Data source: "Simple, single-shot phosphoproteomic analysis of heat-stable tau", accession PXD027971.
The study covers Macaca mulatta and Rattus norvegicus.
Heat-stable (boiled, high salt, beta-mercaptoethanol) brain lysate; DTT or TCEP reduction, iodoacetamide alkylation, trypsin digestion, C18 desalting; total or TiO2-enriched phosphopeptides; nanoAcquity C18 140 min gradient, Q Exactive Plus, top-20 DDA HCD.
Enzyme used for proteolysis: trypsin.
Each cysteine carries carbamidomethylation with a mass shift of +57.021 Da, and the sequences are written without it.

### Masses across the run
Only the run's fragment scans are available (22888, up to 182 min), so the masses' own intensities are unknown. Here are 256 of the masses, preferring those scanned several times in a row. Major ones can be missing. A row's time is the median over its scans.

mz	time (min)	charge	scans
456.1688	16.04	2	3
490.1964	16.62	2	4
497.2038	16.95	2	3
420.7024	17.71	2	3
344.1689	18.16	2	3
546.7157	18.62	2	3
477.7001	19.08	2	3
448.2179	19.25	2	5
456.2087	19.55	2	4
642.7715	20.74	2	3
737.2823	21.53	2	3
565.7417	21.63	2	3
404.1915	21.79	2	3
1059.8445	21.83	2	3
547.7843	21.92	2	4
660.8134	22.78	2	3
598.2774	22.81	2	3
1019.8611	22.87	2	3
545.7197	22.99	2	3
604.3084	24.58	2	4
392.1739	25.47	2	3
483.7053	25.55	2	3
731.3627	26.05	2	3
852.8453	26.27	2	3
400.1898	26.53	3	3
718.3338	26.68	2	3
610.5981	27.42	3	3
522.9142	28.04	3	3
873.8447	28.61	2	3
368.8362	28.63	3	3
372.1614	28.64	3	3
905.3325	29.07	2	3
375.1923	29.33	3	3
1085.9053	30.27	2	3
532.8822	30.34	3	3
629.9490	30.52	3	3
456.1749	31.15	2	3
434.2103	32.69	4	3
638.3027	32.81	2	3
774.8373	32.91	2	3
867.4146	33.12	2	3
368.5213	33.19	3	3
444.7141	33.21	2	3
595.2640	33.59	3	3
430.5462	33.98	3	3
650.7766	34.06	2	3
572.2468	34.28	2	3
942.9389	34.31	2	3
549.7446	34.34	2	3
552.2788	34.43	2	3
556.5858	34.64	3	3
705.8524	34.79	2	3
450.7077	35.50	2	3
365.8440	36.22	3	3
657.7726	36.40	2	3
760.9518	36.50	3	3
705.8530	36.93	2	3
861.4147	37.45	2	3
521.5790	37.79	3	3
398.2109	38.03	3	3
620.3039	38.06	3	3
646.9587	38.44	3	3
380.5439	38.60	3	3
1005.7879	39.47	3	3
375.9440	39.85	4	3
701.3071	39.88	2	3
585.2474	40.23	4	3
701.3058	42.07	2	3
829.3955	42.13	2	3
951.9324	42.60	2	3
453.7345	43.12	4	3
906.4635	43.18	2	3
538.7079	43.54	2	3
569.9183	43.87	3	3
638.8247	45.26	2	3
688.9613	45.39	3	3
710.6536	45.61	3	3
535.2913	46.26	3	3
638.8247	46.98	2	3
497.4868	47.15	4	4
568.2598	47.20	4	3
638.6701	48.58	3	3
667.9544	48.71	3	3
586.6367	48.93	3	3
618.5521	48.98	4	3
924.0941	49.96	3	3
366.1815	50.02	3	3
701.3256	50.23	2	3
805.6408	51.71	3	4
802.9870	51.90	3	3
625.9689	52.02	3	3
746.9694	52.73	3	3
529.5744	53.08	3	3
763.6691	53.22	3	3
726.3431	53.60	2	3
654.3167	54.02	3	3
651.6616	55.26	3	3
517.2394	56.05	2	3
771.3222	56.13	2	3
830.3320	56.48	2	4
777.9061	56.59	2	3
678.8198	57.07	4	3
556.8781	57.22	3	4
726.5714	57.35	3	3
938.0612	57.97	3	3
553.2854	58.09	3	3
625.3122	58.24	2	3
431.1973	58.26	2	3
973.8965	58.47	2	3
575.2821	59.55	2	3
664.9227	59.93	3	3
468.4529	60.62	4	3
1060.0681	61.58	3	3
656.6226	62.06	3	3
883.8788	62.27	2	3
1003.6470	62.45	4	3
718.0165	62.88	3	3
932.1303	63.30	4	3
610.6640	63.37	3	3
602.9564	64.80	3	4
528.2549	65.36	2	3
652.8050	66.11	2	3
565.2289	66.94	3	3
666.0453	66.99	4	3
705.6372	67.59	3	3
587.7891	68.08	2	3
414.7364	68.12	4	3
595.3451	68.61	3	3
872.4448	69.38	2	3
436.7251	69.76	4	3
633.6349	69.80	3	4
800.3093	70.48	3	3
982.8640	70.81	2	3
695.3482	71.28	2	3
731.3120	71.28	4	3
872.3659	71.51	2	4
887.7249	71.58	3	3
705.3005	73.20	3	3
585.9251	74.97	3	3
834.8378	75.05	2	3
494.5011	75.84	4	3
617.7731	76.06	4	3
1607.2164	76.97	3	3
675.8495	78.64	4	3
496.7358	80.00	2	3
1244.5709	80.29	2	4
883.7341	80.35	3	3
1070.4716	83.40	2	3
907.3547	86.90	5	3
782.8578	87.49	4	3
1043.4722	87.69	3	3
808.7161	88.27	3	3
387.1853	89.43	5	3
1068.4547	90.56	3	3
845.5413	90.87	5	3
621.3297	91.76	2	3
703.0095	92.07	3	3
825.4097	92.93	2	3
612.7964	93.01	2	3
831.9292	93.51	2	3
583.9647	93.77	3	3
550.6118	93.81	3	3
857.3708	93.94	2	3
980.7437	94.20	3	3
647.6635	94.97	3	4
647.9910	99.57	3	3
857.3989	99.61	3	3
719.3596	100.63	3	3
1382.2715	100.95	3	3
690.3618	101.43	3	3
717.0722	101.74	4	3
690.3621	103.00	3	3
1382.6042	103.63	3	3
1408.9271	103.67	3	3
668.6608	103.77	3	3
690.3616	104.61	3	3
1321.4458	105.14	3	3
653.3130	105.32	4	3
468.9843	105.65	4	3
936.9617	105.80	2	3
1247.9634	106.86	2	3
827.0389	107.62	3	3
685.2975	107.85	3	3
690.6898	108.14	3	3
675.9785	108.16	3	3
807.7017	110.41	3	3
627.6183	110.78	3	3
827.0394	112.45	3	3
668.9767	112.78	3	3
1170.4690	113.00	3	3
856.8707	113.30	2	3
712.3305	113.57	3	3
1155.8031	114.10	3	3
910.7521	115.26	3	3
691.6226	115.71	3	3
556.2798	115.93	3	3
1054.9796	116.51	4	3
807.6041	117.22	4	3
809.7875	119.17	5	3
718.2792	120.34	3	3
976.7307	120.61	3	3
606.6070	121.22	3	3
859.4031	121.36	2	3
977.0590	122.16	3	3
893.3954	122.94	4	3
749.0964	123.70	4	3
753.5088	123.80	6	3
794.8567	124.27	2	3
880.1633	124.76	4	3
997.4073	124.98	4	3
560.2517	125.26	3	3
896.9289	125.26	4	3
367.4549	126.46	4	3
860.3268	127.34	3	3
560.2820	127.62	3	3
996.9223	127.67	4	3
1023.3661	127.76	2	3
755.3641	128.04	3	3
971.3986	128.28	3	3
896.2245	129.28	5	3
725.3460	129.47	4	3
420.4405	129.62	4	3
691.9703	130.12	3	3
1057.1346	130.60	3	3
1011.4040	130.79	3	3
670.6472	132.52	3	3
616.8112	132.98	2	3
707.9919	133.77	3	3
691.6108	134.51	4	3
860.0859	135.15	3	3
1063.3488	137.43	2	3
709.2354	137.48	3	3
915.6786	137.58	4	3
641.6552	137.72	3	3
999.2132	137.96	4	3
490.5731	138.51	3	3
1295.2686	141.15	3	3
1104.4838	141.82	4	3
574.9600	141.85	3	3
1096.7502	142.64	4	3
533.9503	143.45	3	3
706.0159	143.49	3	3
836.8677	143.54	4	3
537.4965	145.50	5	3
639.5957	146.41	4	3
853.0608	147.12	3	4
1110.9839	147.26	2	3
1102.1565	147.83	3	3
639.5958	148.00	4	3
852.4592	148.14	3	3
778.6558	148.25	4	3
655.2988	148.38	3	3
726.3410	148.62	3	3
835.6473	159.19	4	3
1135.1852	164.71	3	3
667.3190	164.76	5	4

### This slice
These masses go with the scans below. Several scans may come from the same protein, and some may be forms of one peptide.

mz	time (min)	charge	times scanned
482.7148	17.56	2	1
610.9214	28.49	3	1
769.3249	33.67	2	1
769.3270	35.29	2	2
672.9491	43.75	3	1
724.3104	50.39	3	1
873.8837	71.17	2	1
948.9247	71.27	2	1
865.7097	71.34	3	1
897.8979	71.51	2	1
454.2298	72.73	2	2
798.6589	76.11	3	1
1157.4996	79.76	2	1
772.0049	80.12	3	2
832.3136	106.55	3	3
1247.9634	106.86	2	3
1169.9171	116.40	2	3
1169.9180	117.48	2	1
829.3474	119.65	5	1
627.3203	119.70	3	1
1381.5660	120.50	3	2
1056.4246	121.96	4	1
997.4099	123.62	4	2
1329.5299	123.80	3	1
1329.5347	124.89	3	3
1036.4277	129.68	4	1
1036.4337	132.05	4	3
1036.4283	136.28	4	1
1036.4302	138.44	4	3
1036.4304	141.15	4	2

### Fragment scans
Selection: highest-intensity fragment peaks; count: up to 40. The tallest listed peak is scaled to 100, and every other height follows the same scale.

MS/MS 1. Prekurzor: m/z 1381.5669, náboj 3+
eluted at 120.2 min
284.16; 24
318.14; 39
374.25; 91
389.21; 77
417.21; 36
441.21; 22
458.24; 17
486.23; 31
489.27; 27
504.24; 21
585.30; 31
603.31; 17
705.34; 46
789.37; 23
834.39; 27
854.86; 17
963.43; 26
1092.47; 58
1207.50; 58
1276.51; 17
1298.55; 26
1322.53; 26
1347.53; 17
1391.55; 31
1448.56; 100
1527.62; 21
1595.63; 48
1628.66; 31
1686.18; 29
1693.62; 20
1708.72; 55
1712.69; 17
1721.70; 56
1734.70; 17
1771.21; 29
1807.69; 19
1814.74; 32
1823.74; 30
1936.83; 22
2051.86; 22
Peptide call: YGPVSVADTTGSGAADAKDDDDIDLFGS(+79.97)DDEEESEDAKR (99%)
Fragment annotation: 374.25 -> y3 | 489.27 -> y4 | 705.34 -> y6 | 834.39 -> y7 | 963.43 -> y8 | 1092.47 -> y9 | 1207.50 -> y10 | 1322.53 -> y11 | 1693.62 -> y14 | 318.14 -> b3 | 417.21 -> b4 | 504.24 -> b5 | 603.31 -> b6 | 789.37 -> b8 | 1391.55 -> y12-H3PO4 | 1448.56 -> y13-H3PO4 | 1595.63 -> y14-H3PO4 | 1708.72 -> y15-H3PO4 | 854.86 -> y15-H3PO4^2 | 1823.74 -> y16-H3PO4 | 1936.83 -> y17-H3PO4 | 2051.86 -> y18-H3PO4 | 1527.62 -> y29-H3PO4^2 | 1628.66 -> y31-H3PO4^2 | 1686.18 -> y32-H3PO4^2 | 1721.70 -> y33-H3PO4^2 | 1814.74 -> y35-H3PO4^2 | 486.23 -> b5-H2O | 585.30 -> b6-H2O | 389.21 -> a4 | 284.16 -> int. PVS

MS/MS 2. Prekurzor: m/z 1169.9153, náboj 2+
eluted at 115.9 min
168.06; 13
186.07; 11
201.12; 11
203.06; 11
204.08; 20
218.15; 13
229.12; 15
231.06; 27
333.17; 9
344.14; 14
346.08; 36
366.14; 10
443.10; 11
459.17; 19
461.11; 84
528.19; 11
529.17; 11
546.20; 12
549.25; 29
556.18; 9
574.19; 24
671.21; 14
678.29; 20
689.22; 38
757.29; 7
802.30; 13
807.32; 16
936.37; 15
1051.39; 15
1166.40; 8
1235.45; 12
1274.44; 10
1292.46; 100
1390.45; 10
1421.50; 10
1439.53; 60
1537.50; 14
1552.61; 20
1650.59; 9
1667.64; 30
Peptide call: DDDDIDLFGS(+79.97)DDEEESEDAK (99%)
Fragment annotation: 218.15 -> y2 | 333.17 -> y3 | 549.25 -> y5 | 678.29 -> y6 | 807.32 -> y7 | 936.37 -> y8 | 1051.39 -> y9 | 1390.45 -> y12 | 1537.50 -> y13 | 1650.59 -> y14 | 231.06 -> b2 | 346.08 -> b3 | 461.11 -> b4 | 574.19 -> b5 | 689.22 -> b6 | 802.30 -> b7 | 201.12 -> y2-NH3 | 1235.45 -> y11-H3PO4 | 1292.46 -> y12-H3PO4 | 1439.53 -> y13-H3PO4 | 1552.61 -> y14-H3PO4 | 1667.64 -> y15-H3PO4 | 443.10 -> b4-H2O | 556.18 -> b5-H2O | 671.21 -> b6-H2O | 203.06 -> a2 | 546.20 -> a5 | 229.12 -> int. DI | 344.14 -> int. DDI | 459.17 -> int. DDDI

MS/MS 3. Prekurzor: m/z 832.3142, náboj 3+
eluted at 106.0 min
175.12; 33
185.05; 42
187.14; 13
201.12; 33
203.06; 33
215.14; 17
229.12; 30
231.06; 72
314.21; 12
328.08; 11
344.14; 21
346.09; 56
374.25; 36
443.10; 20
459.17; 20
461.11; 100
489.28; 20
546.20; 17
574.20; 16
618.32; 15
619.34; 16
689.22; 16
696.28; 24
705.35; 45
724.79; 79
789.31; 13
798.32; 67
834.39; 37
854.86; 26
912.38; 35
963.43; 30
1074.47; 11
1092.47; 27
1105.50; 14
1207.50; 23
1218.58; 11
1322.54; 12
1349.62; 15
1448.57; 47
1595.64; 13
Compared with scan 2, this peptide measures about 156.10 Da heavier. The peaks in common include that scan's b2, b3, b4, b5 and b6. Moved by the same mass: scan 2's y2 to 374.25 (y3 here), y3 to 489.28 (y4 here), y5 to 705.35 (y6 here), y6 to 834.39 (y7 here), y7 to 963.43 (y8 here).
Peptide call: DDDDIDLFGS(+79.97)DDEEESEDAKR (99%)
Fragment annotation: 175.12 -> y1 | 374.25 -> y3 | 489.28 -> y4 | 618.32 -> y5 | 705.35 -> y6 | 834.39 -> y7 | 963.43 -> y8 | 1092.47 -> y9 | 1207.50 -> y10 | 1322.54 -> y11 | 231.06 -> b2 | 346.09 -> b3 | 461.11 -> b4 | 574.20 -> b5 | 689.22 -> b6 | 1074.47 -> y9-H2O | 696.28 -> y12-H3PO4^2 | 1448.57 -> y13-H3PO4 | 724.79 -> y13-H3PO4^2 | 1595.64 -> y14-H3PO4 | 798.32 -> y14-H3PO4^2 | 854.86 -> y15-H3PO4^2 | 912.38 -> y16-H3PO4^2 | 328.08 -> b3-H2O | 443.10 -> b4-H2O | 203.06 -> a2 | 546.20 -> a5 | 201.12 -> int. DI-CO | 229.12 -> int. DI | 344.14 -> int. DDI | 459.17 -> int. DDDI

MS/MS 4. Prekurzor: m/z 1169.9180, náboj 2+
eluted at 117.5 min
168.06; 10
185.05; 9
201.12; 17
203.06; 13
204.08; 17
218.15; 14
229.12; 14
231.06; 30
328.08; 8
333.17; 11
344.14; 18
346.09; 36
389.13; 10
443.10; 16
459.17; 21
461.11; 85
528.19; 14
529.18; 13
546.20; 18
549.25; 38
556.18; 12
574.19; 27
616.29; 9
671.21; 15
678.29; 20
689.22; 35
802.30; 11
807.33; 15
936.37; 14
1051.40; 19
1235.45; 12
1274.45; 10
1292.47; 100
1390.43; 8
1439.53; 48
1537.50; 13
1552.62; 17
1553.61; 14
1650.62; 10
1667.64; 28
Same precursor as scan 2, but 2 min later. The peaks in common include scan 2's y3, y5, y6, y7, y8, y9, y12 and y13.
Peptide call: DDDDIDLFGS(+79.97)DDEEESEDAK (99%)
Fragment annotation: 218.15 -> y2 | 333.17 -> y3 | 549.25 -> y5 | 678.29 -> y6 | 807.33 -> y7 | 936.37 -> y8 | 1051.40 -> y9 | 1390.43 -> y12 | 1537.50 -> y13 | 231.06 -> b2 | 346.09 -> b3 | 461.11 -> b4 | 574.19 -> b5 | 689.22 -> b6 | 802.30 -> b7 | 201.12 -> y2-NH3 | 1235.45 -> y11-H3PO4 | 1292.47 -> y12-H3PO4 | 1439.53 -> y13-H3PO4 | 1552.62 -> y14-H3PO4 | 1667.64 -> y15-H3PO4 | 328.08 -> b3-H2O | 443.10 -> b4-H2O | 556.18 -> b5-H2O | 671.21 -> b6-H2O | 203.06 -> a2 | 546.20 -> a5 | 229.12 -> int. DI | 344.14 -> int. DDI | 459.17 -> int. DDDI

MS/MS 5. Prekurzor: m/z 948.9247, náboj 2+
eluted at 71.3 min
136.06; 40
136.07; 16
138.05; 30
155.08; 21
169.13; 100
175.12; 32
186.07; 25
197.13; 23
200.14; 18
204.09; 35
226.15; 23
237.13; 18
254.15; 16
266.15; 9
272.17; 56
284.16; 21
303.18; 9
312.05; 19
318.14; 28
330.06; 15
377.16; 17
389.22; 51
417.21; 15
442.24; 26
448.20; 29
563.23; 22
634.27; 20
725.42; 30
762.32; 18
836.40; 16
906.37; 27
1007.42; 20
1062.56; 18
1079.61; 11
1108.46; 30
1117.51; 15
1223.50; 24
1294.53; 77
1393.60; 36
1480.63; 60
Peptide call: YGPVSVADTTGSGAADAKDD (99%)
Fragment annotation: 377.16 -> y3 | 448.20 -> y4 | 563.23 -> y5 | 634.27 -> y6 | 762.32 -> y8 | 906.37 -> y10 | 1007.42 -> y11 | 1108.46 -> y12 | 1223.50 -> y13 | 1294.53 -> y14 | 1393.60 -> y15 | 1480.63 -> y16 | 318.14 -> b3 | 417.21 -> b4 | 1117.51 -> b12-H2O | 155.08 -> int. GP | 169.13 -> int. PV-CO | 197.13 -> int. PV | 200.14 -> int. AK | 254.15 -> int. GPV | 266.15 -> int. PVS-H2O | 284.16 -> int. PVS | 136.07 -> Y immonium

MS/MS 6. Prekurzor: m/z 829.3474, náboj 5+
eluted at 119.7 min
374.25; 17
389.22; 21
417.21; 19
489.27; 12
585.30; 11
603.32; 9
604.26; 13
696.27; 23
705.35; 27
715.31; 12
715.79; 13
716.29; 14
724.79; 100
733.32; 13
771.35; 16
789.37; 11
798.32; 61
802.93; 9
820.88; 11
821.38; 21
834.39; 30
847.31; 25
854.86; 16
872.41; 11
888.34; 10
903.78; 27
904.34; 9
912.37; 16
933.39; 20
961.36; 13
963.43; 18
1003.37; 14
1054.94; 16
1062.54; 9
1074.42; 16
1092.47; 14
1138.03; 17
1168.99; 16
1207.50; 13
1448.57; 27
Same neutral mass as scan 1, at another charge. Recurring here: that scan's b8, y3, y4, y6, y7, y8, y9 and y10.
Peptide call: YGPVSVADTTGSGAADAKDDDDIDLFGS(+79.97)DDEEESEDAKR (90%)
Fragment annotation: 374.25 -> y3 | 489.27 -> y4 | 705.35 -> y6 | 834.39 -> y7 | 963.43 -> y8 | 1092.47 -> y9 | 1207.50 -> y10 | 604.26 -> y10^2 | 847.31 -> y14^2 | 961.36 -> y16^2 | 417.21 -> b4 | 603.32 -> b6 | 789.37 -> b8 | 1054.94 -> b22^2 | 1168.99 -> b24^2 | 696.27 -> y12-H3PO4^2 | 1448.57 -> y13-H3PO4 | 724.79 -> y13-H3PO4^2 | 798.32 -> y14-H3PO4^2 | 854.86 -> y15-H3PO4^2 | 912.37 -> y16-H3PO4^2 | 585.30 -> b6-H2O | 771.35 -> b8-H2O | 872.41 -> b9-H2O | 389.22 -> a4

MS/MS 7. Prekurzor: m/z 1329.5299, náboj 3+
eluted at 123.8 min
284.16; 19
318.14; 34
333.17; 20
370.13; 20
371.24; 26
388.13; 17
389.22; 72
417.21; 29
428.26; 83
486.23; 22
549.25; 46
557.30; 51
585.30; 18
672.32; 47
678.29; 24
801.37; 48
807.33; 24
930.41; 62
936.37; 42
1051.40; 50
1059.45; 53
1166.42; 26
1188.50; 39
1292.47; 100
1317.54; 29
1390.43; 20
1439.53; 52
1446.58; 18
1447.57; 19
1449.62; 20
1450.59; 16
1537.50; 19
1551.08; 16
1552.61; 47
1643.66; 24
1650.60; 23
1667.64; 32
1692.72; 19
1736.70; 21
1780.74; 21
Compared with scan 1, the neutral mass is about 156.11 Da lighter. The peaks in common include scan 1's b3 and b4. Shifted by that mass: scan 1's y6 to 549.25 (y5 here), y7 to 678.29 (y6 here), y8 to 807.33 (y7 here), y9 to 936.37 (y8 here), y10 to 1051.40 (y9 here).
Peptide call: YGPVSVADTTGSGAADAKDDDDIDLFGS(+79.97)DDEEESEDAK (90%)
Fragment annotation: 333.17 -> y3 | 549.25 -> y5 | 678.29 -> y6 | 807.33 -> y7 | 936.37 -> y8 | 1051.40 -> y9 | 1166.42 -> y10 | 1390.43 -> y12 | 1537.50 -> y13 | 1650.60 -> y14 | 318.14 -> b3 | 417.21 -> b4 | 1292.47 -> y12-H3PO4 | 1439.53 -> y13-H3PO4 | 1552.61 -> y14-H3PO4 | 1667.64 -> y15-H3PO4 | 1780.74 -> y16-H3PO4 | 1643.66 -> y32-H3PO4^2 | 1736.70 -> y34-H3PO4^2 | 486.23 -> b5-H2O | 585.30 -> b6-H2O | 389.22 -> a4 | 284.16 -> int. PVS | 388.13 -> int. EEE

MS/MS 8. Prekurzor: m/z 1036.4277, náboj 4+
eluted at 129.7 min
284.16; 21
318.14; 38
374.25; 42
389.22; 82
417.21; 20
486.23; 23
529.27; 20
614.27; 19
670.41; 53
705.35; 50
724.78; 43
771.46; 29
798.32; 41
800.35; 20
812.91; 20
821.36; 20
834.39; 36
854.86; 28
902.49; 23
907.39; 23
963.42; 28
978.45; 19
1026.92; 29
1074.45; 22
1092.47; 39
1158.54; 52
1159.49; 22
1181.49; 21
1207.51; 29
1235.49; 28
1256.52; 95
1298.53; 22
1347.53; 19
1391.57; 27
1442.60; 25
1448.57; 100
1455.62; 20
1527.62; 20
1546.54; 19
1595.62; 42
Same neutral mass as scan 1, at another charge, but 9 min later. Recurring here: that scan's b3, b4, y3, y6, y7, y8, y9 and y10.
Peptide call: YGPVSVADTTGSGAADAKDDDDIDLFGS(+79.97)DDEEESEDAKR (90%)
Fragment annotation: 374.25 -> y3 | 705.35 -> y6 | 834.39 -> y7 | 963.42 -> y8 | 1092.47 -> y9 | 1207.51 -> y10 | 1546.54 -> y13 | 1347.53 -> y23^2 | 318.14 -> b3 | 417.21 -> b4 | 1074.45 -> y9-H2O | 1448.57 -> y13-H3PO4 | 724.78 -> y13-H3PO4^2 | 1595.62 -> y14-H3PO4 | 798.32 -> y14-H3PO4^2 | 854.86 -> y15-H3PO4^2 | 1298.53 -> y23-H3PO4^2 | 1527.62 -> y29-H3PO4^2 | 486.23 -> b5-H2O | 389.22 -> a4 | 284.16 -> int. PVS

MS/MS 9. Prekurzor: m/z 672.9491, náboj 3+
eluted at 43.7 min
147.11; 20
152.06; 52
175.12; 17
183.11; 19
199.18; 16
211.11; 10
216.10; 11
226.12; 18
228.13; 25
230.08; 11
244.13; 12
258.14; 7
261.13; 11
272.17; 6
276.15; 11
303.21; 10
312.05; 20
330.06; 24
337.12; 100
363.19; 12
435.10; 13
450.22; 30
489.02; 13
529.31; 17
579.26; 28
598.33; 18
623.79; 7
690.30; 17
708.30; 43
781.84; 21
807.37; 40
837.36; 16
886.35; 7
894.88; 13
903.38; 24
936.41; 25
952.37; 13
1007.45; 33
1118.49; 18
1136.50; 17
Peptide call: INENS(+79.97)DKEAEVEESSEK (99%)
Fragment annotation: 147.11 -> y1 | 276.15 -> y2 | 363.19 -> y3 | 450.22 -> y4 | 579.26 -> y5 | 708.30 -> y6 | 807.37 -> y7 | 936.41 -> y8 | 1007.45 -> y9 | 1136.50 -> y10 | 952.37 -> y16^2 | 228.13 -> b2 | 258.14 -> y2-H2O | 690.30 -> y6-H2O | 623.79 -> y11-H2O^2 | 781.84 -> y14-H3PO4^2 | 886.35 -> y15-H2O^2 | 903.38 -> y16-H3PO4^2 | 211.11 -> b2-NH3 | 244.13 -> int. DK

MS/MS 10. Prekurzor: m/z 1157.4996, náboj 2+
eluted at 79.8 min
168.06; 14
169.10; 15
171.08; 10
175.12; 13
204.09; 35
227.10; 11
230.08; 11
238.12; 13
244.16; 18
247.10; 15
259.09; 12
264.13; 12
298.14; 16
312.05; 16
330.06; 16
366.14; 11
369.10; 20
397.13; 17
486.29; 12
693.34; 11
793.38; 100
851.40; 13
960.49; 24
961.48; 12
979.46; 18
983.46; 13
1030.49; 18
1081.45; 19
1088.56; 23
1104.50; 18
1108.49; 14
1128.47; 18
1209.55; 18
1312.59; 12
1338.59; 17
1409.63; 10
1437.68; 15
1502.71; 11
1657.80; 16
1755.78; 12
Peptide call: KVSDVTSSGVQSFDEEEGDANN (60%) / anything else (40%)
Fragment annotation: 247.10 -> y2 | 960.49 -> b10 | 1088.56 -> b11 | 1437.68 -> b14 | 230.08 -> y2-NH3

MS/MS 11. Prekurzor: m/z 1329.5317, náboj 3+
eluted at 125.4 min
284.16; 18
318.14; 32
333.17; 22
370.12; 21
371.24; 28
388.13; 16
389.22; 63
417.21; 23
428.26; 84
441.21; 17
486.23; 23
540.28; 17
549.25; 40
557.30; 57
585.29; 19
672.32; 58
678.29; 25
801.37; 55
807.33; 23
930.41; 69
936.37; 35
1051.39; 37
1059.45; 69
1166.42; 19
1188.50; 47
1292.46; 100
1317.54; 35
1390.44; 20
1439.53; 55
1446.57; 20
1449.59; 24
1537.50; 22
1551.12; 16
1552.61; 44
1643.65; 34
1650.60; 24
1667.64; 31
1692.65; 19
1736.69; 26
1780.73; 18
Same precursor as scan 7, but 2 min later. Shared peaks include that scan's y6, y7, y8, y9, y10, y12, y13 and y14.
Peptide call: YGPVSVADTTGSGAADAKDDDDIDLFGS(+79.97)DDEEESEDAK (90%)
Fragment annotation: 333.17 -> y3 | 549.25 -> y5 | 678.29 -> y6 | 807.33 -> y7 | 936.37 -> y8 | 1051.39 -> y9 | 1166.42 -> y10 | 1390.44 -> y12 | 1537.50 -> y13 | 1650.60 -> y14 | 318.14 -> b3 | 417.21 -> b4 | 1292.46 -> y12-H3PO4 | 1439.53 -> y13-H3PO4 | 1552.61 -> y14-H3PO4 | 1667.64 -> y15-H3PO4 | 1780.73 -> y16-H3PO4 | 1643.65 -> y32-H3PO4^2 | 1736.69 -> y34-H3PO4^2 | 486.23 -> b5-H2O | 585.29 -> b6-H2O | 389.22 -> a4 | 284.16 -> int. PVS | 370.12 -> int. EEE-H2O | 388.13 -> int. EEE

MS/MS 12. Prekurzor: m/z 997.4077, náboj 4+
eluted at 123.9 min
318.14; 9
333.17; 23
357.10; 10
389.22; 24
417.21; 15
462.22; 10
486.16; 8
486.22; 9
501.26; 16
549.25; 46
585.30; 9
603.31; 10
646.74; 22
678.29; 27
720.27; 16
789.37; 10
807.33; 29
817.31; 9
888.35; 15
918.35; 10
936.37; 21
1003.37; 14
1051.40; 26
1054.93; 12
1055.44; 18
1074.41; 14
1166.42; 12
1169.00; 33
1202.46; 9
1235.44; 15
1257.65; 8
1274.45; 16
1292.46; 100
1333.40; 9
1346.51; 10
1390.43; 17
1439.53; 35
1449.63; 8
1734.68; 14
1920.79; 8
The same neutral mass as scan 11, in a different charge state, but 2 min earlier. Recurring here: scan 11's y3, y5, y6, y7, y8, y9, y10 and y12.
Peptide call: YGPVSVADTTGSGAADAKDDDDIDLFGS(+79.97)DDEEESEDAK (90%)
Fragment annotation: 333.17 -> y3 | 462.22 -> y4 | 549.25 -> y5 | 678.29 -> y6 | 807.33 -> y7 | 936.37 -> y8 | 1051.40 -> y9 | 1166.42 -> y10 | 1333.40 -> y11 | 1390.43 -> y12 | 318.14 -> b3 | 417.21 -> b4 | 603.31 -> b6 | 789.37 -> b8 | 1449.63 -> b16 | 1054.93 -> b22^2 | 1169.00 -> b24^2 | 918.35 -> y8-H2O | 1235.44 -> y11-H3PO4 | 1292.46 -> y12-H3PO4 | 646.74 -> y12-H3PO4^2 | 1439.53 -> y13-H3PO4 | 720.27 -> y13-H3PO4^2 | 585.30 -> b6-H2O | 389.22 -> a4 | 1055.44 -> b22^2+i

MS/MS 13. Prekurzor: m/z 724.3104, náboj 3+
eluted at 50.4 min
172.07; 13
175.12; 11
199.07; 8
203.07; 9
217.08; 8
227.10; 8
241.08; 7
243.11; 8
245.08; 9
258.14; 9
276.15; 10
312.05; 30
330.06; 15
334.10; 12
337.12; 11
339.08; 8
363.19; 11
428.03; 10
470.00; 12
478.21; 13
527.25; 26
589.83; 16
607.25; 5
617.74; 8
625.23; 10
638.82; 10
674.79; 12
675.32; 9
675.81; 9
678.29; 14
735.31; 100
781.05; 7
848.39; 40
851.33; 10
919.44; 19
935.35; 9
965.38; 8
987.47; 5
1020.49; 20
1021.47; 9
Peptide call: TGRET(+79.97)PENGETAIGAEDSEK (80%) / T(+79.97)GRETPENGETAIGAEDSEK (20%)
Fragment annotation for the first candidate: 276.15 -> y2 | 363.19 -> y3 | 478.21 -> y4 | 607.25 -> y5 | 678.29 -> y6 | 735.31 -> y7 | 848.39 -> y8 | 919.44 -> y9 | 1020.49 -> y10 | 625.23 -> b5 | 851.33 -> b7 | 965.38 -> b8 | 258.14 -> y2-H2O | 527.25 -> b5-H3PO4 | 617.74 -> b11-H2O^2 | 172.07 -> int. NG | 199.07 -> int. SE-H2O | 203.07 -> int. DS | 217.08 -> int. SE | 227.10 -> int. PE | 245.08 -> int. ED

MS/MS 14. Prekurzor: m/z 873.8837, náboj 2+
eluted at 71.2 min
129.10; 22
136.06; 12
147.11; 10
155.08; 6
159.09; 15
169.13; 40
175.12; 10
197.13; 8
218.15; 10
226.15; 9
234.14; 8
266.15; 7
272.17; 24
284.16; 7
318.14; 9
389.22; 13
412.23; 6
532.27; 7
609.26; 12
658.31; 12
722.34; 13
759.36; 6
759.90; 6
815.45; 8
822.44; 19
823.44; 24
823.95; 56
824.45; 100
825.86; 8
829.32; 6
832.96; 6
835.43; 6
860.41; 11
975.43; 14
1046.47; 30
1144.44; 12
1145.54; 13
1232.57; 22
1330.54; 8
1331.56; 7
Relative to scan 5, this peptide measures about 150.08 Da lighter. The peaks in common include that scan's b3. Shifted by that mass: that scan's y14 to 1144.44 (y12 here), y16 to 1330.54 (y14 here).
Peptide call: YGPVSVADTTGS(+79.97)GAADAK (90%) / YGPVSVADTT(+79.97)GSGAADAK (5%)
Fragment annotation for the first candidate: 147.11 -> y1 | 218.15 -> y2 | 532.27 -> y6 | 1144.44 -> y12 | 1330.54 -> y14 | 318.14 -> b3 | 129.10 -> y1-H2O | 658.31 -> y8-H3PO4 | 759.36 -> y9-H3PO4 | 860.41 -> y10-H3PO4 | 975.43 -> y11-H3PO4 | 1046.47 -> y12-H3PO4 | 1145.54 -> y13-H3PO4 | 1232.57 -> y14-H3PO4 | 266.15 -> int. PVS-H2O | 284.16 -> int. PVS

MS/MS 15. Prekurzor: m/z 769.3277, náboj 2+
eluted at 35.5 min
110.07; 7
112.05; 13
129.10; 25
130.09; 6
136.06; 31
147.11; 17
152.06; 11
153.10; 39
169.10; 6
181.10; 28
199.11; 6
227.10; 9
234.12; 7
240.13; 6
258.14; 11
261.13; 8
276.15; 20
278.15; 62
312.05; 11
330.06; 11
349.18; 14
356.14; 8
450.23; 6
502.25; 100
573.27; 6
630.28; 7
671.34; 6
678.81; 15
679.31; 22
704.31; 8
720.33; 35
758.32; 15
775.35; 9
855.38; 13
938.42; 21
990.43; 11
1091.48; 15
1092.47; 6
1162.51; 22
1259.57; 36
Peptide call: T(+79.97)PPATSQASDPEEK (99%)
Fragment annotation: 147.11 -> y1 | 276.15 -> y2 | 502.25 -> y4 | 704.31 -> y6 | 775.35 -> y7 | 990.43 -> y9 | 1091.48 -> y10 | 1162.51 -> y11 | 1259.57 -> y12 | 630.28 -> y12^2 | 678.81 -> y13^2 | 129.10 -> y1-H2O | 130.09 -> y1-NH3 | 258.14 -> y2-H2O | 758.32 -> y7-NH3 | 181.10 -> b2-H3PO4 | 278.15 -> b3-H3PO4 | 349.18 -> b4-H3PO4 | 450.23 -> b5-H3PO4 | 938.42 -> b10-H3PO4 | 720.33 -> p-H3PO4^2 | 169.10 -> int. PA | 199.11 -> int. PE-CO | 227.10 -> int. PE | 356.14 -> int. PEE | 679.31 -> y13^2+i

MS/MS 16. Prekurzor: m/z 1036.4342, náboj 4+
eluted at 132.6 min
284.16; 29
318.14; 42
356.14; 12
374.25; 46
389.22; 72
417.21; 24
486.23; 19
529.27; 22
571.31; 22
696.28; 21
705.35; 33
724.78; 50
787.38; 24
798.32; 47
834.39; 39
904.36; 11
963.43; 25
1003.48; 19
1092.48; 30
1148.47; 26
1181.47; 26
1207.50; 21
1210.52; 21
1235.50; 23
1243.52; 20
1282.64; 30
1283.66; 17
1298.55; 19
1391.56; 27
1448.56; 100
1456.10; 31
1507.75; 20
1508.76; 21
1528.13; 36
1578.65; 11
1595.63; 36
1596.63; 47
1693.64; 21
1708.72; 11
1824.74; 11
The same neutral mass as scan 6, at another charge, but 13 min later. Shared peaks include scan 6's b4, y3, y6, y7, y8, y9 and y10.
Peptide call: YGPVSVADTTGSGAADAKDDDDIDLFGS(+79.97)DDEEESEDAKR (90%)
Fragment annotation: 374.25 -> y3 | 705.35 -> y6 | 834.39 -> y7 | 963.43 -> y8 | 1092.48 -> y9 | 1207.50 -> y10 | 318.14 -> b3 | 417.21 -> b4 | 1391.56 -> y12-H3PO4 | 696.28 -> y12-H3PO4^2 | 1448.56 -> y13-H3PO4 | 724.78 -> y13-H3PO4^2 | 1595.63 -> y14-H3PO4 | 798.32 -> y14-H3PO4^2 | 1708.72 -> y15-H3PO4 | 486.23 -> b5-H2O | 389.22 -> a4 | 284.16 -> int. PVS | 1596.63 -> y14-H3PO4+i

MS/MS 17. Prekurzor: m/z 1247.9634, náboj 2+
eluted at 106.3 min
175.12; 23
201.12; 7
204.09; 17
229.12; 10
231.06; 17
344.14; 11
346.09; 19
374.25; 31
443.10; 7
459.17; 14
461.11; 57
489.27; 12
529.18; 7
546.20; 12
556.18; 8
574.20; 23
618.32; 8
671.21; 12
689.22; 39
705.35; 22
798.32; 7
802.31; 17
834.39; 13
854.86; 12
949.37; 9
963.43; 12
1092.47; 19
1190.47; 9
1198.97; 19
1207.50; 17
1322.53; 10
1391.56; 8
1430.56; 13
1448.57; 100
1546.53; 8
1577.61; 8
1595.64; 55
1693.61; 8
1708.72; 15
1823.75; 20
The same neutral mass as scan 3, in a different charge state and at about the same time. The peaks in common include that scan's y4, y5, y6, y7, y8, y9, y10 and y11.
Peptide call: DDDDIDLFGS(+79.97)DDEEESEDAKR (99%)
Fragment annotation: 175.12 -> y1 | 374.25 -> y3 | 489.27 -> y4 | 618.32 -> y5 | 705.35 -> y6 | 834.39 -> y7 | 963.43 -> y8 | 1092.47 -> y9 | 1207.50 -> y10 | 1322.53 -> y11 | 1693.61 -> y14 | 231.06 -> b2 | 346.09 -> b3 | 461.11 -> b4 | 574.20 -> b5 | 689.22 -> b6 | 802.31 -> b7 | 949.37 -> b8 | 1448.57 -> y13-H3PO4 | 1595.64 -> y14-H3PO4 | 798.32 -> y14-H3PO4^2 | 1708.72 -> y15-H3PO4 | 854.86 -> y15-H3PO4^2 | 1823.75 -> y16-H3PO4 | 443.10 -> b4-H2O | 556.18 -> b5-H2O | 671.21 -> b6-H2O | 546.20 -> a5 | 1198.97 -> p-H3PO4^2 | 201.12 -> int. DI-CO | 229.12 -> int. DI | 344.14 -> int. DDI | 459.17 -> int. DDDI

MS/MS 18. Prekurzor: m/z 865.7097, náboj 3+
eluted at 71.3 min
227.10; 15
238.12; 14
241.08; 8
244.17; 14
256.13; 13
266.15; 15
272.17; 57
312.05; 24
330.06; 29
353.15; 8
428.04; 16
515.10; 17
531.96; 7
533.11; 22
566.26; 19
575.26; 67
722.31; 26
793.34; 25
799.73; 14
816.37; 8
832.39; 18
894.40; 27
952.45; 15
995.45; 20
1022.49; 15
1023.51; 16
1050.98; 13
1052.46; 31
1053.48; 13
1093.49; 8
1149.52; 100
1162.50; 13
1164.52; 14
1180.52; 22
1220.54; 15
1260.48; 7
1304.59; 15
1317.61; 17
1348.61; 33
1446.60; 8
Peptide call: TS(+79.97)PEPQREDASPAPGTTAEEAMSR (75%) / T(+79.97)SPEPQREDASPAPGTTAEEAMSR (15%)
Fragment annotation for the first candidate: 722.31 -> y6 | 793.34 -> y7 | 894.40 -> y8 | 995.45 -> y9 | 1052.46 -> y10 | 1149.52 -> y11 | 575.26 -> y11^2 | 1220.54 -> y12 | 1317.61 -> y13 | 1050.98 -> y20^2 | 1446.60 -> b13 | 353.15 -> y6-NH3^2 | 566.26 -> y11-H2O^2 | 1093.49 -> b10-H3PO4 | 1180.52 -> b11-H3PO4 | 1260.48 -> b11-H2O | 1348.61 -> b13-H3PO4 | 227.10 -> int. PE | 238.12 -> int. ASP-H2O | 256.13 -> int. ASP | 266.15 -> int. PAP

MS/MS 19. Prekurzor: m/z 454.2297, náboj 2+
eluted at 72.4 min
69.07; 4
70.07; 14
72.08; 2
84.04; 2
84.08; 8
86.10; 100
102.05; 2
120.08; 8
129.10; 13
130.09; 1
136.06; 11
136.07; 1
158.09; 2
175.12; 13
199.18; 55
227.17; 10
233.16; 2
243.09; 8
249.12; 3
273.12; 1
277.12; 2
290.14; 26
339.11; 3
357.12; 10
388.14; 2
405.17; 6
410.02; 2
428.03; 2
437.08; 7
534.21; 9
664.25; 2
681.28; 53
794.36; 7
Peptide call: IIFEDDR (99%)
Fragment annotation: 175.12 -> y1 | 290.14 -> y2 | 405.17 -> y3 | 534.21 -> y4 | 681.28 -> y5 | 794.36 -> y6 | 227.17 -> b2 | 158.09 -> y1-NH3 | 273.12 -> y2-NH3 | 388.14 -> y3-NH3 | 664.25 -> y5-NH3 | 199.18 -> a2 | 249.12 -> int. FE-CO | 277.12 -> int. FE | 84.04 -> E-H2O immonium | 86.10 -> L/I immonium | 102.05 -> E immonium | 120.08 -> F immonium

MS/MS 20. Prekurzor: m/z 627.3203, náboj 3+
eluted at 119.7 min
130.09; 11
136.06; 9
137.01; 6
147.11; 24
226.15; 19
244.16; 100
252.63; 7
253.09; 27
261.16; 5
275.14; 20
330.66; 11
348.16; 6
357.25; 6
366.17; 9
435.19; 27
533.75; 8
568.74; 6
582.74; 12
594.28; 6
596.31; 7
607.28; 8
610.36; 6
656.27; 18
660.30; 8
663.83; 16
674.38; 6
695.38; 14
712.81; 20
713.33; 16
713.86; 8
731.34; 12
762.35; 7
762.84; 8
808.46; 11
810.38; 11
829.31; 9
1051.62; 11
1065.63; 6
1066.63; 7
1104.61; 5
Peptide call: HDIS(+79.97)PQAPTHFLVIPK (99%)
Fragment annotation: 147.11 -> y1 | 244.16 -> y2 | 357.25 -> y3 | 1051.62 -> y9 | 674.38 -> y12^2 | 253.09 -> b2 | 366.17 -> b3 | 829.31 -> b7 | 582.74 -> b10^2 | 656.27 -> b11^2 | 712.81 -> b12^2 | 762.35 -> b13^2 | 130.09 -> y1-NH3 | 226.15 -> y2-H2O | 348.16 -> b3-H2O | 435.19 -> b4-H3PO4 | 660.30 -> b6-H3PO4 | 330.66 -> b6-H3PO4^2 | 731.34 -> b7-H3PO4 | 533.75 -> b10-H3PO4^2 | 607.28 -> b11-H3PO4^2 | 663.83 -> b12-H3PO4^2 | 810.38 -> b14-NH3^2 | 261.16 -> int. FL | 596.31 -> int. PTHFL | 695.38 -> int. PTHFLV | 762.84 -> b13^2+i

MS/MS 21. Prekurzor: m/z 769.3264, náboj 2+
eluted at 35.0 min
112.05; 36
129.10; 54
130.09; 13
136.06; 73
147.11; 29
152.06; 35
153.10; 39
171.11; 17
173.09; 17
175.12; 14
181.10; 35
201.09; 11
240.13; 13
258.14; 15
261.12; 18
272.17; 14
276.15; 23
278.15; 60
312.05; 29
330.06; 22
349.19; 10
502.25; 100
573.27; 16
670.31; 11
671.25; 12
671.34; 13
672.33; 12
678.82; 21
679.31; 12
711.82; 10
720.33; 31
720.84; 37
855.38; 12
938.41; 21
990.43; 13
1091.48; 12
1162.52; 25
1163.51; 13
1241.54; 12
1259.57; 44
Same precursor as scan 15. Recurring here: that scan's y1, y2, y4, y9, y10, y11, y12 and y13^2.
Peptide call: T(+79.97)PPATSQASDPEEK (99%)
Fragment annotation: 147.11 -> y1 | 276.15 -> y2 | 502.25 -> y4 | 990.43 -> y9 | 1091.48 -> y10 | 1162.52 -> y11 | 1259.57 -> y12 | 678.82 -> y13^2 | 129.10 -> y1-H2O | 130.09 -> y1-NH3 | 258.14 -> y2-H2O | 670.31 -> y13-NH3^2 | 181.10 -> b2-H3PO4 | 278.15 -> b3-H3PO4 | 349.19 -> b4-H3PO4 | 938.41 -> b10-H3PO4 | 720.33 -> p-H3PO4^2 | 173.09 -> int. AT | 720.84 -> p-H3PO4^2+i

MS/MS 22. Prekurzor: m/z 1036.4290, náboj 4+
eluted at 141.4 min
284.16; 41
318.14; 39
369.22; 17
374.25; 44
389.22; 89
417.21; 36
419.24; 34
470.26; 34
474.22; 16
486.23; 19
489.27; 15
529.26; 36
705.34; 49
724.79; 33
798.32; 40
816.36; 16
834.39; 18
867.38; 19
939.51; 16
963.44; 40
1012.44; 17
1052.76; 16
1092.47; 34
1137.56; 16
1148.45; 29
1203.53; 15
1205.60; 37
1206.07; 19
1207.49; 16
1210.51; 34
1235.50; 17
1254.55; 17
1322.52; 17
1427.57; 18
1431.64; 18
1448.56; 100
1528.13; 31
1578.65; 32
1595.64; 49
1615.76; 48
The same precursor as scan 8, but 12 min later. Shared peaks include scan 8's b3, b4, y3, y6, y7, y8, y9 and y10.
Peptide call: YGPVSVADTTGSGAADAKDDDDIDLFGS(+79.97)DDEEESEDAKR (90%)
Fragment annotation: 374.25 -> y3 | 489.27 -> y4 | 705.34 -> y6 | 834.39 -> y7 | 963.44 -> y8 | 1092.47 -> y9 | 1207.49 -> y10 | 1322.52 -> y11 | 318.14 -> b3 | 417.21 -> b4 | 816.36 -> y7-H2O | 1448.56 -> y13-H3PO4 | 724.79 -> y13-H3PO4^2 | 1595.64 -> y14-H3PO4 | 798.32 -> y14-H3PO4^2 | 486.23 -> b5-H2O | 1431.64 -> b16-H2O | 389.22 -> a4 | 284.16 -> int. PVS

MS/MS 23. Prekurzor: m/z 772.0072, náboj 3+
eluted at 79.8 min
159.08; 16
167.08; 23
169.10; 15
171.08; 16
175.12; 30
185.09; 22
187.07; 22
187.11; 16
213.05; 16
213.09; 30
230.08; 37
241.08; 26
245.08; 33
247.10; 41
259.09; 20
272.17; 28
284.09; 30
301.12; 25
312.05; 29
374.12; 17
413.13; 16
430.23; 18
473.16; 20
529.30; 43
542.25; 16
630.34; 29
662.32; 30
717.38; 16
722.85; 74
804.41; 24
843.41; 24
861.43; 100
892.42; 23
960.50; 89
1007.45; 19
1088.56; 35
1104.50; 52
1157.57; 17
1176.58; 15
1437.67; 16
Peptide call: KVSDVTSSGVQSFDEEEGDANN (90%)
Fragment annotation: 247.10 -> y2 | 430.23 -> b4 | 529.30 -> b5 | 630.34 -> b6 | 717.38 -> b7 | 804.41 -> b8 | 861.43 -> b9 | 960.50 -> b10 | 1088.56 -> b11 | 1437.67 -> b14 | 230.08 -> y2-NH3 | 301.12 -> y3-NH3 | 473.16 -> y5-NH3 | 843.41 -> b9-H2O | 1157.57 -> b12-H2O | 159.08 -> int. EG-CO | 169.10 -> int. VS-H2O | 187.07 -> int. EG | 187.11 -> int. VS | 241.08 -> int. EE-H2O | 245.08 -> int. DE | 259.09 -> int. EE | 374.12 -> int. DEE

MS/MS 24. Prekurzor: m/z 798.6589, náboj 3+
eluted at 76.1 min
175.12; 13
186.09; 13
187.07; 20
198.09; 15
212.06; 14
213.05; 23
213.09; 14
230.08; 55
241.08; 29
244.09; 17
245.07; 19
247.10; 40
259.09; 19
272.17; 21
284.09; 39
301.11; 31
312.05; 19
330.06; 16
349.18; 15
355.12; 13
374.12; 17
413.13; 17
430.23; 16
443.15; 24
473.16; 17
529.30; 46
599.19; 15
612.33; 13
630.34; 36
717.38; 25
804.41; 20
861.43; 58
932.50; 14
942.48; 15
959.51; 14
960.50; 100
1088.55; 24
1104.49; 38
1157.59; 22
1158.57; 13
Relative to scan 23, the neutral mass is about 79.96 Da heavier. Shared peaks include that scan's b5, b6, b7, b8, b9, b10, b11 and y2.
Peptide call: KVSDVTSSGVQS(+79.97)FDEEEGDANN (90%)
Fragment annotation: 247.10 -> y2 | 430.23 -> b4 | 529.30 -> b5 | 630.34 -> b6 | 717.38 -> b7 | 804.41 -> b8 | 861.43 -> b9 | 960.50 -> b10 | 1088.55 -> b11 | 230.08 -> y2-NH3 | 301.11 -> y3-NH3 | 473.16 -> y5-NH3 | 612.33 -> b6-H2O | 942.48 -> b10-H2O | 1157.59 -> b12-H3PO4 | 932.50 -> a10 | 186.09 -> int. AN | 187.07 -> int. EG | 241.08 -> int. EE-H2O | 244.09 -> int. GDA | 245.07 -> int. DE | 259.09 -> int. EE | 374.12 -> int. DEE

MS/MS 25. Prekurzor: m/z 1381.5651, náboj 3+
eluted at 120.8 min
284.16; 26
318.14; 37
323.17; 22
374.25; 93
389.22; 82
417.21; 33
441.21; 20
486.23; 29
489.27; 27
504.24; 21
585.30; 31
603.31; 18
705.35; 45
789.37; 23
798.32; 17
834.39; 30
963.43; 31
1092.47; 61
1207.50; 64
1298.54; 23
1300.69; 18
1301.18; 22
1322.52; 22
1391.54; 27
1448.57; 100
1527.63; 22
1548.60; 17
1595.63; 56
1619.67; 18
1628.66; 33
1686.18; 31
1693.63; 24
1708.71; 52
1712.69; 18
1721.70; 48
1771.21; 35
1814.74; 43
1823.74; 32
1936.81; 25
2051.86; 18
Same precursor as scan 1. The peaks in common include scan 1's y3, y4, y6, y7, y8, y9, y10 and y11.
Peptide call: YGPVSVADTTGSGAADAKDDDDIDLFGS(+79.97)DDEEESEDAKR (90%)
Fragment annotation: 374.25 -> y3 | 489.27 -> y4 | 705.35 -> y6 | 834.39 -> y7 | 963.43 -> y8 | 1092.47 -> y9 | 1207.50 -> y10 | 1322.52 -> y11 | 318.14 -> b3 | 417.21 -> b4 | 504.24 -> b5 | 603.31 -> b6 | 789.37 -> b8 | 1391.54 -> y12-H3PO4 | 1448.57 -> y13-H3PO4 | 1595.63 -> y14-H3PO4 | 798.32 -> y14-H3PO4^2 | 1708.71 -> y15-H3PO4 | 1823.74 -> y16-H3PO4 | 1936.81 -> y17-H3PO4 | 2051.86 -> y18-H3PO4 | 1298.54 -> y23-H3PO4^2 | 1527.63 -> y29-H3PO4^2 | 1628.66 -> y31-H3PO4^2 | 1686.18 -> y32-H3PO4^2 | 1721.70 -> y33-H3PO4^2 | 1814.74 -> y35-H3PO4^2 | 486.23 -> b5-H2O | 585.30 -> b6-H2O | 389.22 -> a4 | 284.16 -> int. PVS

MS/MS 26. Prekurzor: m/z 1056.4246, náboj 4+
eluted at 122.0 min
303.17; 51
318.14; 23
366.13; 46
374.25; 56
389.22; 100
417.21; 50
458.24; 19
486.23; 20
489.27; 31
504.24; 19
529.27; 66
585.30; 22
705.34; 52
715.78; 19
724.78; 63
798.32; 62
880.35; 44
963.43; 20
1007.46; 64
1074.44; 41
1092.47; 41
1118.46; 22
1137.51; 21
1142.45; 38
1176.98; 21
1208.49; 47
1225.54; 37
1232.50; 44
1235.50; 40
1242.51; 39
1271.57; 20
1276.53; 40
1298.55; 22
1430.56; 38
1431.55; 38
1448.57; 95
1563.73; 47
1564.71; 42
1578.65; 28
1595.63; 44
Peptide call: YGPVSVADTTGS(+79.97)GAADAKDDDDIDLFGS(+79.97)DDEEESEDAKR (40%) / YGPVSVADT(+79.97)TGSGAADAKDDDDIDLFGS(+79.97)DDEEESEDAKR (20%) / YGPVSVADTT(+79.97)GSGAADAKDDDDIDLFGS(+79.97)DDEEESEDAKR (20%) / anything else (20%)
Fragment annotation for the first candidate: 374.25 -> y3 | 489.27 -> y4 | 705.34 -> y6 | 963.43 -> y8 | 1092.47 -> y9 | 318.14 -> b3 | 417.21 -> b4 | 504.24 -> b5 | 1448.57 -> y13-H3PO4 | 724.78 -> y13-H3PO4^2 | 1595.63 -> y14-H3PO4 | 798.32 -> y14-H3PO4^2 | 1431.55 -> y25-H2O^2 | 486.23 -> b5-H2O | 585.30 -> b6-H2O | 1142.45 -> b23-H2O^2 | 389.22 -> a4

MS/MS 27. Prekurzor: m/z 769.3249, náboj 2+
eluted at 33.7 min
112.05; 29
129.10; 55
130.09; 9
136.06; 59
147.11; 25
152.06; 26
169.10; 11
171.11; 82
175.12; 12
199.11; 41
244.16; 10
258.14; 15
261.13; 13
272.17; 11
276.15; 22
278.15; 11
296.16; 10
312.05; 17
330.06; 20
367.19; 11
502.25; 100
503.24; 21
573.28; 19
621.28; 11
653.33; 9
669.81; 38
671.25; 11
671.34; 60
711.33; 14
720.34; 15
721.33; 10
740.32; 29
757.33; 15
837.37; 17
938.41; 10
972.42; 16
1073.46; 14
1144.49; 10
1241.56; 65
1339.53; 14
Same precursor as scan 21. A modification may sit on another residue here, which would move the fragments between the two sites. Shared peaks include that scan's y1, y2 and y4.
Peptide call: TPPATSQAS(+79.97)DPEEK (95%)
Fragment annotation: 147.11 -> y1 | 276.15 -> y2 | 502.25 -> y4 | 1339.53 -> y12 | 199.11 -> b2 | 296.16 -> b3 | 367.19 -> b4 | 129.10 -> y1-H2O | 130.09 -> y1-NH3 | 258.14 -> y2-H2O | 757.33 -> y7-H3PO4 | 972.42 -> y9-H3PO4 | 1073.46 -> y10-H3PO4 | 1144.49 -> y11-H3PO4 | 1241.56 -> y12-H3PO4 | 621.28 -> y12-H3PO4^2 | 669.81 -> y13-H3PO4^2 | 278.15 -> b3-H2O | 938.41 -> b10-H3PO4 | 171.11 -> a2 | 169.10 -> int. PA

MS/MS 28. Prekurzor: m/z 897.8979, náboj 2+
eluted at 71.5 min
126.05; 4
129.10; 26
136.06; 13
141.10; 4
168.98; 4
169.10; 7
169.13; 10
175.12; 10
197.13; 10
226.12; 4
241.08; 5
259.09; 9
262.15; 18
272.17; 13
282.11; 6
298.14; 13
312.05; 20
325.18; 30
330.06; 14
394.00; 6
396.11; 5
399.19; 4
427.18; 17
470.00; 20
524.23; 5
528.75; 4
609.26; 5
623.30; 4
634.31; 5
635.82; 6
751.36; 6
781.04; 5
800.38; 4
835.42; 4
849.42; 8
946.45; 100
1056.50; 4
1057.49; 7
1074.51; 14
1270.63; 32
Peptide call: S(+79.97)VEEPVQPGGTGLSDSR (99%)
Fragment annotation: 175.12 -> y1 | 262.15 -> y2 | 634.31 -> y6 | 946.45 -> y10 | 1074.51 -> y11 | 1270.63 -> y13 | 635.82 -> y13^2 | 396.11 -> b3 | 1056.50 -> y11-H2O | 1057.49 -> y11-NH3 | 528.75 -> y11-H2O^2 | 169.10 -> b2-H3PO4 | 298.14 -> b3-H3PO4 | 427.18 -> b4-H3PO4 | 524.23 -> b5-H3PO4 | 623.30 -> b6-H3PO4 | 751.36 -> b7-H3PO4 | 169.13 -> int. PV-CO | 197.13 -> int. PV | 226.12 -> int. QP | 241.08 -> int. EE-H2O | 259.09 -> int. EE | 325.18 -> int. PVQ

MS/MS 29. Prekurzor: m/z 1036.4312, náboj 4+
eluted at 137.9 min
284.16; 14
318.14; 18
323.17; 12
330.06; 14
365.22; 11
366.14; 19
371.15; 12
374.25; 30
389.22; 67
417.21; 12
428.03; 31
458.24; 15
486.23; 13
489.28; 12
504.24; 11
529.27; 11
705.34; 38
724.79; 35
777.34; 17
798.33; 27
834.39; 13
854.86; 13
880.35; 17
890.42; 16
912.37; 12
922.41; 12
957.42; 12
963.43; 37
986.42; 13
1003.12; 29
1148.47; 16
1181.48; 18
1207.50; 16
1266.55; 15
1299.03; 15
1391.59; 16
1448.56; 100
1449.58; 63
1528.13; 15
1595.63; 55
Same neutral mass as scan 6, in a different charge state, but 18 min later. The peaks in common include scan 6's b4, y3, y4, y6, y7, y8 and y10.
Peptide call: YGPVSVADTTGSGAADAKDDDDIDLFGS(+79.97)DDEEESEDAKR (90%)
Fragment annotation: 374.25 -> y3 | 489.28 -> y4 | 705.34 -> y6 | 834.39 -> y7 | 963.43 -> y8 | 1207.50 -> y10 | 318.14 -> b3 | 417.21 -> b4 | 504.24 -> b5 | 890.42 -> b9 | 1448.56 -> y13-H3PO4 | 724.79 -> y13-H3PO4^2 | 1595.63 -> y14-H3PO4 | 798.33 -> y14-H3PO4^2 | 854.86 -> y15-H3PO4^2 | 912.37 -> y16-H3PO4^2 | 1391.59 -> y25-H3PO4^2 | 486.23 -> b5-H2O | 389.22 -> a4 | 284.16 -> int. PVS

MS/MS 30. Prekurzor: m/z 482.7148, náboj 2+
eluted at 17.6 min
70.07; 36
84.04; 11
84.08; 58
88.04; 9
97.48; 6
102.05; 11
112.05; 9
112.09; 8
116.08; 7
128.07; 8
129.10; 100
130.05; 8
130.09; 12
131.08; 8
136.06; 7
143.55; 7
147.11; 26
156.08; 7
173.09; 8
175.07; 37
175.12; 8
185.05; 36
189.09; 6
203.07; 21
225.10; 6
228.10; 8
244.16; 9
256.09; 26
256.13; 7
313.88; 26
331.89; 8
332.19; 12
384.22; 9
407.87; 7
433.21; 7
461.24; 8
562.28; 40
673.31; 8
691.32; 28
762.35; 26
Peptide call: DSAETEGQK (99%)
Fragment annotation: 147.11 -> y1 | 332.19 -> y3 | 461.24 -> y4 | 562.28 -> y5 | 691.32 -> y6 | 762.35 -> y7 | 203.07 -> b2 | 129.10 -> y1-H2O | 130.09 -> y1-NH3 | 673.31 -> y6-H2O | 185.05 -> b2-H2O | 256.09 -> b3-H2O | 88.04 -> a1 | 175.07 -> a2 | 84.04 -> E-H2O immonium | 84.08 -> K-NH3 immonium | 102.05 -> E immonium

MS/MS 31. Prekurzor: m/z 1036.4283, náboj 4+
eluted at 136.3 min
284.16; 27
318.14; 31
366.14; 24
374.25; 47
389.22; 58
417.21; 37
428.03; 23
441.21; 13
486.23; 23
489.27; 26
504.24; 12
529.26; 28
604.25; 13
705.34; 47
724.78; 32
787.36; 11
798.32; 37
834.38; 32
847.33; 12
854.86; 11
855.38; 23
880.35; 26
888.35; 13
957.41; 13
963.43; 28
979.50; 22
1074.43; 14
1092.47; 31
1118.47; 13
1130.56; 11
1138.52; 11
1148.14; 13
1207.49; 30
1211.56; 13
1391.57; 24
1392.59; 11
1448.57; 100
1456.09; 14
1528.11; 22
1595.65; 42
Same precursor as scan 8, but 7 min later. The peaks in common include that scan's b3, b4, y3, y6, y7, y8, y9 and y10.
Peptide call: YGPVSVADTTGSGAADAKDDDDIDLFGS(+79.97)DDEEESEDAKR (90%)
Fragment annotation: 374.25 -> y3 | 489.27 -> y4 | 705.34 -> y6 | 834.38 -> y7 | 963.43 -> y8 | 1092.47 -> y9 | 1207.49 -> y10 | 604.25 -> y10^2 | 318.14 -> b3 | 417.21 -> b4 | 504.24 -> b5 | 1448.57 -> y13-H3PO4 | 724.78 -> y13-H3PO4^2 | 1595.65 -> y14-H3PO4 | 798.32 -> y14-H3PO4^2 | 854.86 -> y15-H3PO4^2 | 1391.57 -> y25-H3PO4^2 | 486.23 -> b5-H2O | 389.22 -> a4 | 284.16 -> int. PVS

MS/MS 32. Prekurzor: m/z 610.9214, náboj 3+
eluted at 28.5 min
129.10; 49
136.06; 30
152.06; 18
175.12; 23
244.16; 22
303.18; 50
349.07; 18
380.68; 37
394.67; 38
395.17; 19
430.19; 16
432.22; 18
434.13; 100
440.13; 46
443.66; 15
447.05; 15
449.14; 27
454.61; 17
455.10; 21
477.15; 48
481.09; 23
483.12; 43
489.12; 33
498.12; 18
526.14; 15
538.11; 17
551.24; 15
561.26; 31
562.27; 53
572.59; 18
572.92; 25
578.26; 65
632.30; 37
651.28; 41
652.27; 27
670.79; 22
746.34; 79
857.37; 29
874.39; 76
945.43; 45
Peptide call: S(+79.97)VSHGSNHAQNAEEQR (55%) / SVS(+79.97)HGSNHAQNAEEQR (40%)
Fragment annotation for the first candidate: 175.12 -> y1 | 303.18 -> y2 | 432.22 -> y3 | 561.26 -> y4 | 632.30 -> y5 | 746.34 -> y6 | 874.39 -> y7 | 945.43 -> y8 | 670.79 -> y12^2 | 443.66 -> b8^2 | 857.37 -> y7-NH3 | 651.28 -> b7-H3PO4 | 394.67 -> b8-H3PO4^2 | 430.19 -> b9-H3PO4^2 | 551.24 -> b11-H3PO4^2 | 578.26 -> p-H3PO4^3

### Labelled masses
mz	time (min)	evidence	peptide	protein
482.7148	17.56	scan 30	DSAETEGQK	Prrc2c
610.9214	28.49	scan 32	S(+79.97)VSHGSNHAQNAEEQR (site uncertain)	Prrc2c
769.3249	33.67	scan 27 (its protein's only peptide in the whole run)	TPPATSQAS(+79.97)DPEEK	Pcp4l1 (rests on one peptide)
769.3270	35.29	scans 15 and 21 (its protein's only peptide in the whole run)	T(+79.97)PPATSQASDPEEK	Pcp4l1 (rests on one peptide)
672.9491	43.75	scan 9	INENS(+79.97)DKEAEVEESSEK	Fnbp4
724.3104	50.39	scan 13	TGRET(+79.97)PENGETAIGAEDSEK (site uncertain)	Fnbp4
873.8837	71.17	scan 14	YGPVSVADTTGS(+79.97)GAADAK (site uncertain)	Eef1b2
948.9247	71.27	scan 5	YGPVSVADTTGSGAADAKDD	Eef1b2
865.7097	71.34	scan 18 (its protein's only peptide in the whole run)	TS(+79.97)PEPQREDASPAPGTTAEEAMSR (site uncertain)	Bag6 (rests on one peptide)
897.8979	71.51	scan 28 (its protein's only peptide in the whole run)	S(+79.97)VEEPVQPGGTGLSDSR	Klc2 (rests on one peptide)
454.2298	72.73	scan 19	IIFEDDR	HINT1
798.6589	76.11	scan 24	KVSDVTSSGVQS(+79.97)FDEEEGDANN	Fam131b
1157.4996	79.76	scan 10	KVSDVTSSGVQSFDEEEGDANN (uncertain)	Fam131b, if the peptide is right
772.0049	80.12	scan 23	KVSDVTSSGVQSFDEEEGDANN	Fam131b
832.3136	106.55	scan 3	DDDDIDLFGS(+79.97)DDEEESEDAKR	Eef1b2
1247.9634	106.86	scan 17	DDDDIDLFGS(+79.97)DDEEESEDAKR	Eef1b2
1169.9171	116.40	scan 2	DDDDIDLFGS(+79.97)DDEEESEDAK	Eef1b2
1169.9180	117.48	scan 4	DDDDIDLFGS(+79.97)DDEEESEDAK	Eef1b2
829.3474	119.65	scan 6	YGPVSVADTTGSGAADAKDDDDIDLFGS(+79.97)DDEEESEDAKR	Eef1b2
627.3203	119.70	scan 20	HDIS(+79.97)PQAPTHFLVIPK	HINT1
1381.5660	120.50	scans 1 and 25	YGPVSVADTTGSGAADAKDDDDIDLFGS(+79.97)DDEEESEDAKR	Eef1b2
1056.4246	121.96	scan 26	YGPVSVADTTGS(+79.97)GAADAKDDDDIDLFGS(+79.97)DDEEESEDAKR (site uncertain)	Eef1b2
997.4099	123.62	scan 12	YGPVSVADTTGSGAADAKDDDDIDLFGS(+79.97)DDEEESEDAK	Eef1b2
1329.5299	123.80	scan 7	YGPVSVADTTGSGAADAKDDDDIDLFGS(+79.97)DDEEESEDAK	Eef1b2
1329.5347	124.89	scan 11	YGPVSVADTTGSGAADAKDDDDIDLFGS(+79.97)DDEEESEDAK	Eef1b2
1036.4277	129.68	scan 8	YGPVSVADTTGSGAADAKDDDDIDLFGS(+79.97)DDEEESEDAKR	Eef1b2
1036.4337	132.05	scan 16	YGPVSVADTTGSGAADAKDDDDIDLFGS(+79.97)DDEEESEDAKR	Eef1b2
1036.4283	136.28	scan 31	YGPVSVADTTGSGAADAKDDDDIDLFGS(+79.97)DDEEESEDAKR	Eef1b2
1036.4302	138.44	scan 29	YGPVSVADTTGSGAADAKDDDDIDLFGS(+79.97)DDEEESEDAKR	Eef1b2
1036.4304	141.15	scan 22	YGPVSVADTTGSGAADAKDDDDIDLFGS(+79.97)DDEEESEDAKR	Eef1b2

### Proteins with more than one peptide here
- Scans 1, 2, 3, 4, 5, 6, 7, 8, 11, 12, 14, 16, 17, 22, 25, 26, 29 and 31: 6 peptides of Elongation factor 1-beta (Eef1b2, A6IPG1, Rattus norvegicus). These scans cover residues 79-117 of its 225 residues.
- Scans 9 and 13: 2 peptides of Formin-binding protein 4 (Fnbp4, A6HN70, Rattus norvegicus). These scans cover residues 528-564 of its 1068 residues.
- Scans 19 and 20: 2 peptides of Histidine triad nucleotide-binding protein 1 (HINT1, F6R248, Macaca mulatta). These scans cover residues 31-37 and 42-57 of its 126 residues.
- Scans 30 and 32: 2 peptides of Proline-rich coiled-coil 2C (Prrc2c, A0ABK0LXS5, Rattus norvegicus). These scans cover residues 856-864 and 915-930 of its 2864 residues.